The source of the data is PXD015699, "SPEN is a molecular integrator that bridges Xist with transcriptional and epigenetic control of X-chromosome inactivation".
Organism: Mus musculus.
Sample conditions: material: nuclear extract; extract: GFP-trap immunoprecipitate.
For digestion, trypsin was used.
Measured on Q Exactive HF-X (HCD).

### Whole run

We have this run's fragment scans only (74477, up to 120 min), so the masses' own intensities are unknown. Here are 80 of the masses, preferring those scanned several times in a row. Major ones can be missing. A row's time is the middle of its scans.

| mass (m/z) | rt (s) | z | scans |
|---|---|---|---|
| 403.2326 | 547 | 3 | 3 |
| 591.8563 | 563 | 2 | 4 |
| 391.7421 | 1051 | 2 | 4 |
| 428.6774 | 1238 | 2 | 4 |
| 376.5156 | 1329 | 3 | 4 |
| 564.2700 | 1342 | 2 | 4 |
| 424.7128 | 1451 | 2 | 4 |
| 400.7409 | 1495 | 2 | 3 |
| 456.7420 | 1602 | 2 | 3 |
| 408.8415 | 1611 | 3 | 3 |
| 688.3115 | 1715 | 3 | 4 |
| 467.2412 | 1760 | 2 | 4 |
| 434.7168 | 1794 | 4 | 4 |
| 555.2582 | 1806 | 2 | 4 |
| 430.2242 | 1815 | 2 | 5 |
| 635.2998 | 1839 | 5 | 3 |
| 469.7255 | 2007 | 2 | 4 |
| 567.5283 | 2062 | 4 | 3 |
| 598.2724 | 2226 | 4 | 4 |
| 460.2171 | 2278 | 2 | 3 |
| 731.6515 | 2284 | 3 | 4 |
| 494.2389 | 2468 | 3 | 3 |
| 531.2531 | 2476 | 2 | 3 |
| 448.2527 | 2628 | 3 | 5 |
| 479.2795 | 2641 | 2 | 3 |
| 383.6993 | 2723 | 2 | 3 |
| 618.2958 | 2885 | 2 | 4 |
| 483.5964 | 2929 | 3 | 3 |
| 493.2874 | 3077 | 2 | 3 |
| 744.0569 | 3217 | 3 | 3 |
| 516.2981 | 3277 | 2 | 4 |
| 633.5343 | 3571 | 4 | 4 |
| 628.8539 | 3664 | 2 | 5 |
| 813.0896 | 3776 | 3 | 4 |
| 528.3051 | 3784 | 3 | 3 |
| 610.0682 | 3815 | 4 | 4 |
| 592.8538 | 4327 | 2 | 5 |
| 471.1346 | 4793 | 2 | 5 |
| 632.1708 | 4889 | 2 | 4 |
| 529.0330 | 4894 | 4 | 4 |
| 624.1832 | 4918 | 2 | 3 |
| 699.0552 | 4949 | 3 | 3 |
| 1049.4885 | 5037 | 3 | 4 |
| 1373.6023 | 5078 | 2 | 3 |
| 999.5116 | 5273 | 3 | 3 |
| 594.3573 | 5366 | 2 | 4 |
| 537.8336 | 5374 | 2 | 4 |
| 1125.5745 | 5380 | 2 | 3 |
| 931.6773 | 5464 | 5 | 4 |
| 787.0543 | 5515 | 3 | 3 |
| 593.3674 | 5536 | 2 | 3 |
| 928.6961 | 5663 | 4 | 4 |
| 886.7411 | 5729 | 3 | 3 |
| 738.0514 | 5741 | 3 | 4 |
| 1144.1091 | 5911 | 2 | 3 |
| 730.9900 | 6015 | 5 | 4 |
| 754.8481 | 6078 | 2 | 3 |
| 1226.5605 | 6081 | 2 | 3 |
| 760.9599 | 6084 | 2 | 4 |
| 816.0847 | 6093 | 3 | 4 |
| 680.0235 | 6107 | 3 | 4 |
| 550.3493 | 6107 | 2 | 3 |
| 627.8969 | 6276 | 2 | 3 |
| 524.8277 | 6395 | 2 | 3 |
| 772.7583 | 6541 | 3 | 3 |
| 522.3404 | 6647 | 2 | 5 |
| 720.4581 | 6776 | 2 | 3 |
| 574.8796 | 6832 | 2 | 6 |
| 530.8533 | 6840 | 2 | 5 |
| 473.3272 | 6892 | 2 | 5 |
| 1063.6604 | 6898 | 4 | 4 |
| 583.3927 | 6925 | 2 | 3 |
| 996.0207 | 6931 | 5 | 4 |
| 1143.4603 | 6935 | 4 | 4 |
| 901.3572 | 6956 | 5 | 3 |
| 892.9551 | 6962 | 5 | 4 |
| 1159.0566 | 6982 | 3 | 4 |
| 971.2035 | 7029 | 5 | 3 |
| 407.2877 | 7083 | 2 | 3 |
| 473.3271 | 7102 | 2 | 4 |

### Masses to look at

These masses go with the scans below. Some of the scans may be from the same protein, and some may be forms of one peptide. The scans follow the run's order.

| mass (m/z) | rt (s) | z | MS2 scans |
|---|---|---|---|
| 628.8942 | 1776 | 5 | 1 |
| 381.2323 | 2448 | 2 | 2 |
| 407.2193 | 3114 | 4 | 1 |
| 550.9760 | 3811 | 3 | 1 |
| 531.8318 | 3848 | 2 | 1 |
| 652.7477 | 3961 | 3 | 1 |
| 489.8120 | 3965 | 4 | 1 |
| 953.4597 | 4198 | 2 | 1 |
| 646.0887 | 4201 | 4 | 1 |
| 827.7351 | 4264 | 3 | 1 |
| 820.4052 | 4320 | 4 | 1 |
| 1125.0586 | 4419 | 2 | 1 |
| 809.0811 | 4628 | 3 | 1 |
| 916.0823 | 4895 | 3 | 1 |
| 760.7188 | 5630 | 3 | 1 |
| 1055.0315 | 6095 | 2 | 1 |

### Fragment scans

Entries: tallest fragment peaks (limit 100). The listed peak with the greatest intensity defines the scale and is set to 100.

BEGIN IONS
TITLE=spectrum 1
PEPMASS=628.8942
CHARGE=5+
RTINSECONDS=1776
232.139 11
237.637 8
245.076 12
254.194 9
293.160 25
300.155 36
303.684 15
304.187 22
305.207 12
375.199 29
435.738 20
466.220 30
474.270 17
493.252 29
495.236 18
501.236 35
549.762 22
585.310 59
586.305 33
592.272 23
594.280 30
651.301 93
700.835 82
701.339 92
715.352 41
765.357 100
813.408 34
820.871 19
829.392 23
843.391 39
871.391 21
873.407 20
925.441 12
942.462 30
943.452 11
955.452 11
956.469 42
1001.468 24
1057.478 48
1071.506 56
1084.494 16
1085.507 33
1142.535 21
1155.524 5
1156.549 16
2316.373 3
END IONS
Sequence: KEQSRQDEPPSNSQEVNSDDRQPQWR (confidence 90%)
Fragment matches: {"y4": 586.305, "y6²⁺": 435.738, "y7²⁺": 493.252, "y9²⁺": 594.280, "y10²⁺": 651.301, "y11²⁺": 700.835, "y12²⁺": 765.357, "y13²⁺": 829.392, "b8": 1001.468, "b8²⁺": 501.236, "b9²⁺": 549.762, "b12³⁺": 466.220, "y13-NH3²⁺": 820.871, "int. DE": 245.076, "y11²⁺ 13C": 701.339}

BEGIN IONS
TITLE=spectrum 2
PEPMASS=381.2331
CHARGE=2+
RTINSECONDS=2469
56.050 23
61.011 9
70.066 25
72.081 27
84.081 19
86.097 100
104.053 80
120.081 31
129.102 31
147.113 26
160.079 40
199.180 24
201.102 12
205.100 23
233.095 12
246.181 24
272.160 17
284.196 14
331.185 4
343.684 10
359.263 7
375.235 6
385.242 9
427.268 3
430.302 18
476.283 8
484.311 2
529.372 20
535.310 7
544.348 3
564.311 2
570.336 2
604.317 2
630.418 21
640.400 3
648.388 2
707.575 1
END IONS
Sequence: MTVAIVK (confidence 99%)
Fragment matches: {"y1": 147.113, "y2": 246.181, "y3": 359.263, "y4": 430.302, "y5": 529.372, "y6": 630.418, "b2": 233.095, "y1-H2O": 129.102, "a2": 205.100, "int. TVA": 272.160, "int. VAI": 284.196, "int. TVAI": 385.242, "V immonium": 72.081, "K-NH3 immonium": 84.081, "L/I immonium": 86.097, "M immonium": 104.053}

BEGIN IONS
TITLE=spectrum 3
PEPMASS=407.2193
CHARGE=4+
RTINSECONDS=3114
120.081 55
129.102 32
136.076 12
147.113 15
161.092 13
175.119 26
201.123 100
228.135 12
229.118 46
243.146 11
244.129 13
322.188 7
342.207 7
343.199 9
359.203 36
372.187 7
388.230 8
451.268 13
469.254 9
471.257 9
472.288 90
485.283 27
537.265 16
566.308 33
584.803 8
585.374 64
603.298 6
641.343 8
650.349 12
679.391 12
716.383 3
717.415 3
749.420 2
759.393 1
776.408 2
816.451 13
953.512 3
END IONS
Sequence: TSGVLSQHHLPFFR (confidence 99%)
Fragment matches: {"y1": 175.119, "y2": 322.188, "y3": 469.254, "y4": 566.308, "y5": 679.391, "y6": 816.451, "y7": 953.512, "y9²⁺": 584.803, "y10²⁺": 641.343, "a2": 161.092, "int. SGV": 244.129, "F immonium": 120.081}

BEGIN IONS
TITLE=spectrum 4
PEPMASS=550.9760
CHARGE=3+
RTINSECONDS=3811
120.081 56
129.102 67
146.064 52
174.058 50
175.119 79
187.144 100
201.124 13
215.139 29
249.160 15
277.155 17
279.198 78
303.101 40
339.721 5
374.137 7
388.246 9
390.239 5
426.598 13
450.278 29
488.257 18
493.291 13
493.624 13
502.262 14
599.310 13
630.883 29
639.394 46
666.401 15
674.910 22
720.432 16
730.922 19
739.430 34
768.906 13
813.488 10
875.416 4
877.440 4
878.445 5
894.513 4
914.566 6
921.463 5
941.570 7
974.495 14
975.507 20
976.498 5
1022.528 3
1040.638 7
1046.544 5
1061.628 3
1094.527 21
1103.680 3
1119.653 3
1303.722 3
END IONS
Sequence: [+42.0106]-MEAPLRPAADILRR (confidence 90%)
Fragment matches: {"y1": 175.119, "y4²⁺": 279.198, "y11²⁺": 639.394, "y11³⁺": 426.598, "y12²⁺": 674.910, "y12³⁺": 450.278, "y13²⁺": 739.430, "y13³⁺": 493.291, "b1": 174.058, "b2": 303.101, "b3": 374.137, "b10": 1094.527, "y8-NH3": 894.513, "y11-NH3²⁺": 630.883, "y12-NH3²⁺": 666.401, "y13-NH3²⁺": 730.922, "a1": 146.064, "y13³⁺ 13C": 493.624}

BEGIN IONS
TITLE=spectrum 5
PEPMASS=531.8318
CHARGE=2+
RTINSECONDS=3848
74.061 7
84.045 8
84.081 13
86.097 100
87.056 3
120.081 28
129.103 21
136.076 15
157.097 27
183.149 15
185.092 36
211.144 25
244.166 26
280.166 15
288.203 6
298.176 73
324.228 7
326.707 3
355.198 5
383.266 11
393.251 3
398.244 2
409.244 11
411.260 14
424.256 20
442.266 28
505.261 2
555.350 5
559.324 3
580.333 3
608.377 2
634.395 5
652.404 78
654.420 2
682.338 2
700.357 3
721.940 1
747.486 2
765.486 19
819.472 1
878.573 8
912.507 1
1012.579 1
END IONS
Sequence: SPLLPLPTPK (confidence 99%)
Fragment matches: {"y2": 244.166, "y4": 442.266, "y5": 555.350, "y6": 652.404, "y6²⁺": 326.707, "y7": 765.486, "y8": 878.573, "b2": 185.092, "b3": 298.176, "b4": 411.260, "y1-H2O": 129.103, "y4-H2O": 424.256, "y6-H2O": 634.395, "b3-H2O": 280.166, "b4-H2O": 393.251, "a2": 157.097, "a4": 383.266, "int. PL-CO": 183.149, "int. PL": 211.144, "int. PLL": 324.228, "int. PLPT": 409.244, "T immonium": 74.061, "K-NH3 immonium": 84.081, "L/I immonium": 86.097}

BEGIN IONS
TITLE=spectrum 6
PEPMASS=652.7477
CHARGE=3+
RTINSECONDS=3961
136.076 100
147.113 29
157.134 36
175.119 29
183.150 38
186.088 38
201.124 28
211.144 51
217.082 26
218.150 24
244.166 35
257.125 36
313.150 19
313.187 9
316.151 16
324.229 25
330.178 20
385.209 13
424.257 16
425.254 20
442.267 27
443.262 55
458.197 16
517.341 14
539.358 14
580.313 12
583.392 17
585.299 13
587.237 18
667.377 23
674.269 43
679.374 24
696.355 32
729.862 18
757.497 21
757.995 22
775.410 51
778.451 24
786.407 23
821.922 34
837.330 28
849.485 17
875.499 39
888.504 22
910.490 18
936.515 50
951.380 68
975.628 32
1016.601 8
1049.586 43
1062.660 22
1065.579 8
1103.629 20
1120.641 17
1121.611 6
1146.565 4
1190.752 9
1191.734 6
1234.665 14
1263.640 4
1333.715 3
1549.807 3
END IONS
Sequence: SNKIPLLKSPLLPLPTPK (confidence 99%)
Fragment matches: {"y1": 147.113, "y2": 244.166, "y4": 442.267, "y9": 975.628, "y10": 1062.660, "y11": 1190.752, "y14²⁺": 757.497, "b3": 330.178, "b4": 443.262, "b14²⁺": 757.995, "y4-H2O": 424.257, "b3-NH3": 313.150, "b4-H2O": 425.254, "int. KSP": 313.187, "int. IPL": 324.229, "int. PLLKS": 539.358}

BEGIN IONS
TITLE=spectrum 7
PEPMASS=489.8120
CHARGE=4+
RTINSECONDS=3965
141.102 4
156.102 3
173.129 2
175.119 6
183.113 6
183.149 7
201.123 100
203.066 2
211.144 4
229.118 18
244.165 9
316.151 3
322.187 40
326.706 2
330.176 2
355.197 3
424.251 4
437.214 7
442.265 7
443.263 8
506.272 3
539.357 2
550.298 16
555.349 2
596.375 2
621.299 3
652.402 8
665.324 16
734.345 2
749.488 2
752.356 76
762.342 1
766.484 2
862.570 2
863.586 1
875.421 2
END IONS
Same neutral mass as scan 6, in a different charge state and at about the same time. Shared peaks include that scan's b3, b4, y2 and y4.
Sequence: SNKIPLLKSPLLPLPTPK (confidence 90%)
Fragment matches: {"y2": 244.165, "y4": 442.265, "y5": 555.349, "y6": 652.402, "y6²⁺": 326.706, "b3": 330.176, "b4": 443.263, "b7": 766.484, "b11²⁺": 596.375, "y4-H2O": 424.251}
Probably mixed in: DLSDLDFR, charge 2, m/z 490.74; its peaks: y1 175.119, b2 229.118, b3 316.151, y2 322.187, y3 437.214, y4 550.298, y5 665.324, y6 752.356

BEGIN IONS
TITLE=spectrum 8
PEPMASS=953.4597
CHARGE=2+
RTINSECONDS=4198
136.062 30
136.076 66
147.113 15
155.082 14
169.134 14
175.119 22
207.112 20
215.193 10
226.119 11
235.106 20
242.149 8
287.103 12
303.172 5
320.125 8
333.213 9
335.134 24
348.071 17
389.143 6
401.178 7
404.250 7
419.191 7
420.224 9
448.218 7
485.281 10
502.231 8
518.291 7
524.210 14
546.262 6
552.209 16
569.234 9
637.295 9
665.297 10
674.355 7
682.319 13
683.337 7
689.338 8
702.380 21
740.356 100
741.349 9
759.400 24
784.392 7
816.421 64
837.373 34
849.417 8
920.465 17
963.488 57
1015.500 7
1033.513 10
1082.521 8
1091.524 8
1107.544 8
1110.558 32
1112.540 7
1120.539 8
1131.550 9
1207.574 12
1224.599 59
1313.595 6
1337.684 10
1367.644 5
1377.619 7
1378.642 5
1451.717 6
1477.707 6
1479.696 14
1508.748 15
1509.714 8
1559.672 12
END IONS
Sequence: AYYGNINFFGGPSNASVK (confidence 99%)
Fragment matches: {"y1": 147.113, "y3": 333.213, "y4": 404.250, "y5": 518.291, "y7": 702.380, "y8": 759.400, "y9": 816.421, "y10": 963.488, "y11": 1110.558, "y12": 1224.599, "y13": 1337.684, "y14": 1451.717, "y15": 1508.748, "b2": 235.106, "b5": 569.234, "b6": 682.319, "y12-NH3": 1207.574, "b5-NH3": 552.209, "b6-NH3": 665.297, "a2": 207.112, "int. GP": 155.082, "int. YGN": 335.134, "int. YGNI": 448.218, "Y immonium": 136.076}

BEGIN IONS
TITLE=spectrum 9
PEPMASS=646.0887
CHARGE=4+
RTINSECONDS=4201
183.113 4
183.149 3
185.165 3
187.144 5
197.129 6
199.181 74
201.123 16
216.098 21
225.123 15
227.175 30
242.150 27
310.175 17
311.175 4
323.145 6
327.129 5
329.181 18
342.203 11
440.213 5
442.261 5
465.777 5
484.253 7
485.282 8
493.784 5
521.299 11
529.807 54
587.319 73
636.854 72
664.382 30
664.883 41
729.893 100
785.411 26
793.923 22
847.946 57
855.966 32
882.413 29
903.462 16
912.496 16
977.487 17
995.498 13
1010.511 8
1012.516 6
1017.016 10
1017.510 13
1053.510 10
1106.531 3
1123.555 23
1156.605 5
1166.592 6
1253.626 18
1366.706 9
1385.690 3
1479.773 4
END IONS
Sequence: ILNAHMDSLQWVDQSSALLQRR (confidence 90%)
Fragment matches: {"y8²⁺": 465.777, "y9²⁺": 529.807, "y10²⁺": 587.319, "y11²⁺": 636.854, "y12²⁺": 729.893, "y13²⁺": 793.923, "y17²⁺": 1017.016, "b2": 227.175, "b8": 882.413, "b9": 995.498, "b10": 1123.555, "y10-NH3": 1156.605, "y13-NH3²⁺": 785.411, "b9-H2O": 977.487, "b10-NH3": 1106.531, "b19-NH3²⁺": 1053.510, "a2": 199.181, "int. SL-H2O": 183.113, "int. SL": 201.123, "int. QS": 216.098, "int. LQ": 242.150, "int. NAH": 323.145, "int. SLQ": 329.181, "y17²⁺ 13C": 1017.510}

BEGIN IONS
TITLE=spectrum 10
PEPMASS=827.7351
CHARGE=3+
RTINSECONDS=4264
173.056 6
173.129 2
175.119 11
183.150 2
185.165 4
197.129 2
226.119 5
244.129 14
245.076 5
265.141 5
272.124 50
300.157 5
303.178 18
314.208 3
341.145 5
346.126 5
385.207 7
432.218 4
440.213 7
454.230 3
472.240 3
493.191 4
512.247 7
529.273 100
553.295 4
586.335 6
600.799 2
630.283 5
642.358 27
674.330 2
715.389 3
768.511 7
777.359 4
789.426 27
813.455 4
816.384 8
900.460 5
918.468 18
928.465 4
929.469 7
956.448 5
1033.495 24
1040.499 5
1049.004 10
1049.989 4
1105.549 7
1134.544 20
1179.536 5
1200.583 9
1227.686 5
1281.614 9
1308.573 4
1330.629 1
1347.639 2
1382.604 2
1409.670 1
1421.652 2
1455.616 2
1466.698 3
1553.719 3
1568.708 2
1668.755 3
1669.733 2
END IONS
Sequence: DGVISVNKDSGQFTDEFLPEQR (confidence 99%)
Fragment matches: {"y1": 175.119, "y2": 303.178, "y3": 432.218, "y4": 529.273, "y4²⁺": 265.141, "y5": 642.358, "y6": 789.426, "y7": 918.468, "y8": 1033.495, "y9": 1134.544, "y10": 1281.614, "y11": 1409.670, "y12": 1466.698, "y13": 1553.719, "y13²⁺": 777.359, "y14": 1668.755, "y18²⁺": 1049.004, "y19²⁺": 1105.549, "b2": 173.056, "b3": 272.124, "b4": 385.207, "b5": 472.240, "b8": 813.455, "b9": 928.465, "b12": 1200.583, "b12²⁺": 600.799, "b13²⁺": 674.330, "y4-NH3": 512.247, "y7-H2O": 900.460, "b5-H2O": 454.230, "b6-H2O": 553.295, "b13-NH3": 1330.629, "a3": 244.129, "int. DE": 245.076, "int. TDE": 346.126, "int. FTDE": 493.191}

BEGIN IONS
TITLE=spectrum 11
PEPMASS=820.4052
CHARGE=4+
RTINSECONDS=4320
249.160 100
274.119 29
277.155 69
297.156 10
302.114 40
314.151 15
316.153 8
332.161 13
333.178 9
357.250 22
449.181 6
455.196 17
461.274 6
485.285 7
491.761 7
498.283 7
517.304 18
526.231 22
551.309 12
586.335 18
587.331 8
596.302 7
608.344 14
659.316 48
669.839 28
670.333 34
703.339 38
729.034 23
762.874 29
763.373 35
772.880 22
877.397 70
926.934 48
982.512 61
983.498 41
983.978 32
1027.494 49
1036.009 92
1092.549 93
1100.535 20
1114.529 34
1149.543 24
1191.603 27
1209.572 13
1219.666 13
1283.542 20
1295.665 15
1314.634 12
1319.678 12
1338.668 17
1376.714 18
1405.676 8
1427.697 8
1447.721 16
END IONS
Sequence: VIQNHLNYPFSIVSYADHFYHTDWRR (confidence 60%)
Fragment matches: {"y3": 517.304, "y9²⁺": 659.316, "y13²⁺": 877.397, "y14²⁺": 926.934, "y17²⁺": 1100.535, "b8": 982.512, "b8²⁺": 491.761, "b11-H2O": 1295.665, "int. PFS-H2O": 314.151, "int. PFS": 332.161}

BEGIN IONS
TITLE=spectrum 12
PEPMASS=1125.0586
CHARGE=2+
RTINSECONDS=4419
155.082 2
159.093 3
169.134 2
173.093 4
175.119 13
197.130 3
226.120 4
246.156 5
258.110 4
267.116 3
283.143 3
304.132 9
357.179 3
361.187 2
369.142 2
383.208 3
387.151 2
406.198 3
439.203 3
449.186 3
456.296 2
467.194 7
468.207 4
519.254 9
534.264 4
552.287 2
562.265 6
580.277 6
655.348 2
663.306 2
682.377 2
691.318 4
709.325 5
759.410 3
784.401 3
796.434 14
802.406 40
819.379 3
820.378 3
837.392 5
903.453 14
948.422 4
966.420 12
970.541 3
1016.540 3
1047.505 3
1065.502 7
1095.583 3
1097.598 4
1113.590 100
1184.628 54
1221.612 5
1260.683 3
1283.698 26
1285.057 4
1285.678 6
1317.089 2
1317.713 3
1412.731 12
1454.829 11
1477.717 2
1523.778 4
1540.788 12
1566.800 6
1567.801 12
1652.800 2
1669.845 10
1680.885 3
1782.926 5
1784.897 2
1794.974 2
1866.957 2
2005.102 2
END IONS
Sequence: TAMYLEQEVAPLTPSVGTGER (confidence 99%)
Fragment matches: {"y1": 175.119, "y3": 361.187, "y5": 519.254, "y8": 802.406, "y9": 903.453, "y10": 1016.540, "y11": 1113.590, "y12": 1184.628, "y13": 1283.698, "y14": 1412.731, "y15": 1540.788, "y16": 1669.845, "y17": 1782.926, "b2": 173.093, "b3": 304.132, "b4": 467.194, "b5": 580.277, "b6": 709.325, "b7": 837.392, "b8": 966.420, "b9": 1065.502, "y8-H2O": 784.401, "y11-H2O": 1095.583, "y15-NH3": 1523.778, "y16-NH3": 1652.800, "b2-H2O": 155.082, "b4-H2O": 449.186, "b5-H2O": 562.265, "b6-H2O": 691.318, "b7-H2O": 819.379, "b8-H2O": 948.422, "a4": 439.203, "a5": 552.287, "int. EQ": 258.110, "int. QEV": 357.179, "int. EQE-H2O": 369.142, "int. EQE": 387.151, "int. YLE": 406.198, "b7-H2O 13C": 820.378}
Probably mixed in: LVSRPQDALEGVILSPSLEAR, charge 2, m/z 1125.63; its peaks: y2 246.156, b4 456.296, b7 796.434, y14 1454.829, y17 1794.974, b19 2005.102

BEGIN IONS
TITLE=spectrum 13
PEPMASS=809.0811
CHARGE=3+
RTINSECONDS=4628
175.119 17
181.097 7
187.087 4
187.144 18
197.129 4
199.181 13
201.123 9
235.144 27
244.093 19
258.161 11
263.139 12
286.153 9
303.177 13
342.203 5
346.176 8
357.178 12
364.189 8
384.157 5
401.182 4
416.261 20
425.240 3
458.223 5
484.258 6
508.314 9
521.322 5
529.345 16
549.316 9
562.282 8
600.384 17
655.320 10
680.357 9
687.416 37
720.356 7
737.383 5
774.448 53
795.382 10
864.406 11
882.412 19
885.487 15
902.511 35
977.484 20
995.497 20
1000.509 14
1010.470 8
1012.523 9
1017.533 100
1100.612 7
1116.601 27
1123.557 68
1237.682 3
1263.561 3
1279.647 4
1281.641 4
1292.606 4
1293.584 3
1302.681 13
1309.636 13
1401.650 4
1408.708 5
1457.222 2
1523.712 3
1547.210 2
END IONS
Compared with scan 9, the neutral mass is about 156.10 Da lighter. The peaks in common include scan 9's b8, b9 and b10.
Sequence: ILNAHMDSLQWVDQSSALLQR (confidence 99%)
Fragment matches: {"y1": 175.119, "y2": 303.177, "y3": 416.261, "y4": 529.345, "y5": 600.384, "y6": 687.416, "y7": 774.448, "y8": 902.511, "y9": 1017.533, "y10": 1116.601, "y11": 1302.681, "b5": 549.316, "b6": 680.357, "b7": 795.382, "b8": 882.412, "b9": 995.497, "b10": 1123.557, "b10²⁺": 562.282, "b11": 1309.636, "b11²⁺": 655.320, "b12": 1408.708, "y2-NH3": 286.153, "y8-NH3": 885.487, "y9-NH3": 1000.509, "b8-H2O": 864.406, "b9-H2O": 977.484, "b11-NH3": 1292.606, "a2": 199.181, "a5": 521.322, "a11": 1281.641, "int. SL": 201.123, "int. DQ": 244.093, "int. WVD": 401.182}

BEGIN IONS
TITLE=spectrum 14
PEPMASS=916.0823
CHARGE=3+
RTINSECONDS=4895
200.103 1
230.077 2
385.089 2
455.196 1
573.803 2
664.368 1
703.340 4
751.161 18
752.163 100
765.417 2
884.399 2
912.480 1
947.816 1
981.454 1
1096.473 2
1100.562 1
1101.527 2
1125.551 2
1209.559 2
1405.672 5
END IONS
Sequence: unidentified

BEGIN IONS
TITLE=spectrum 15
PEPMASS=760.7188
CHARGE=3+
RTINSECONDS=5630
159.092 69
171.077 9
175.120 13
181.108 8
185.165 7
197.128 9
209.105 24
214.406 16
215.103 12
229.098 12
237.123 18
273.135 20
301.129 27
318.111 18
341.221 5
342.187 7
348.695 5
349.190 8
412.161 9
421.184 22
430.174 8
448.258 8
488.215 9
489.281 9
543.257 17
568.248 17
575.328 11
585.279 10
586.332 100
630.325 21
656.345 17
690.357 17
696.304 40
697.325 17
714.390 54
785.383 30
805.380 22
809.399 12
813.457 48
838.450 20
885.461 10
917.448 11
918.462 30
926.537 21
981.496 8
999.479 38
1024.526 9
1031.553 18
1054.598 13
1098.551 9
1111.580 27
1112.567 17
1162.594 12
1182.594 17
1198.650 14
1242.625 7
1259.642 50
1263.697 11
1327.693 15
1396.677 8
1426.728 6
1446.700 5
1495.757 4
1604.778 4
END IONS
Sequence: HYEILEVDVASWFKDVMAK (confidence 99%)
Fragment matches: {"y3": 349.190, "y4": 448.258, "y7": 838.450, "y8": 1024.526, "y10": 1182.594, "y12": 1396.677, "y13": 1495.757, "b2": 301.129, "b3": 430.174, "b4": 543.257, "b5": 656.345, "b6": 785.383, "b8": 999.479, "b9": 1098.551, "y17-H2O²⁺": 981.496, "b3-H2O": 412.161, "a2": 273.135, "W immonium": 159.092}

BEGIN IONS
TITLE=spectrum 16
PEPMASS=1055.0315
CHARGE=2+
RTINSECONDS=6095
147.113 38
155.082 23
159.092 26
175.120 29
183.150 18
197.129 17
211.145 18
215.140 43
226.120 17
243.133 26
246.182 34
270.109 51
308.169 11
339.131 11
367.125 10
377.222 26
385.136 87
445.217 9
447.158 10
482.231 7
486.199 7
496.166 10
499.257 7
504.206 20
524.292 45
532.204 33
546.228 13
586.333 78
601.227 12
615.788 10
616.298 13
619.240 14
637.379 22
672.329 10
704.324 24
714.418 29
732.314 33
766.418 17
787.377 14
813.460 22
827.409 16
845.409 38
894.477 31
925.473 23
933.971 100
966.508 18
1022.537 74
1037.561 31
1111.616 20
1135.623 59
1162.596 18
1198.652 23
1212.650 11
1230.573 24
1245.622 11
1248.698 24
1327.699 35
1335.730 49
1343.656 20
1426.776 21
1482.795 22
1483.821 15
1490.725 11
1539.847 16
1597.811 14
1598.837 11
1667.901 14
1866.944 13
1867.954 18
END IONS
Sequence: LEPGDDFSLIQQEIFMVK (confidence 99%)
Fragment matches: {"y1": 147.113, "y2": 246.182, "y3": 377.222, "y4": 524.292, "y5": 637.379, "y6": 766.418, "y7": 894.477, "y8": 1022.537, "y9": 1135.623, "y10": 1248.698, "y11": 1335.730, "y12": 1482.795, "y13": 1597.811, "y16": 1866.944, "y16²⁺": 933.971, "b2": 243.133, "b12": 1343.656, "a2": 215.140, "int. PGD": 270.109, "int. PGDD": 385.136, "int. PGDDF": 532.204, "int. PGDDFS": 619.240, "y16 13C": 1867.954}

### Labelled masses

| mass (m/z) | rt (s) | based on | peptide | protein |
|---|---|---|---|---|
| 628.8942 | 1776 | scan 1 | KEQSRQDEPPSNSQEVNSDDRQPQWR | Znf106 |
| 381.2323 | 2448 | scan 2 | MTVAIVK | Map2k7 |
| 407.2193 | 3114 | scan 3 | TSGVLSQHHLPFFR | a variant or close relative of Map2k7 |
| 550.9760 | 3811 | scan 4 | [+42.0106]-MEAPLRPAADILRR | Map4k5 |
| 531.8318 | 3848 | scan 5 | SPLLPLPTPK | Znf106 |
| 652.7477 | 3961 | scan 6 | SNKIPLLKSPLLPLPTPK | Znf106 |
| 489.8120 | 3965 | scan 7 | SNKIPLLKSPLLPLPTPK | Znf106 |
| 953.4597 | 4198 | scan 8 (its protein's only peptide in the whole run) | AYYGNINFFGGPSNASVK | Pole2 (rests on one peptide) |
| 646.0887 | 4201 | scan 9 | ILNAHMDSLQWVDQSSALLQRR | Nup62 |
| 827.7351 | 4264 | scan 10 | DGVISVNKDSGQFTDEFLPEQR | Nid2 |
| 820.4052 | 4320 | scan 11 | VIQNHLNYPFSIVSYADHFYHTDWRR (uncertain) | Nid2, if the peptide is right |
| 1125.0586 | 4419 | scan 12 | TAMYLEQEVAPLTPSVGTGER | Znf106 |
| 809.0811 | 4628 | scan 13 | ILNAHMDSLQWVDQSSALLQR | Nup62 |
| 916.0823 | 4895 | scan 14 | not assigned | - |
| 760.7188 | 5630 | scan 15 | HYEILEVDVASWFKDVMAK | Map2k7 |
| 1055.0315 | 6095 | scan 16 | LEPGDDFSLIQQEIFMVK | Map4k5 |

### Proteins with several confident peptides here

- Scans 1, 5, 6, 7 and 12: 4 peptides of Zinc finger protein 106 (Znf106, O88466). These scans cover residues 101-126, 462-479 and 922-942 of its 1888 residues.
- Scans 2, 3 and 15: 3 peptides of Dual specificity mitogen-activated protein kinase kinase 7 (Map2k7, Q8CE90) or of its close relatives.
- Scans 4 and 16: 2 peptides of Mitogen-activated protein kinase kinase kinase kinase 5 (Map4k5, Q8BPM2). These scans cover residues 1-14 and 53-70 of its 847 residues.
- Scans 9 and 13: 2 peptides of Nuclear pore glycoprotein p62 (Nup62, Q63850). These scans cover residues 481-502 of its 526 residues.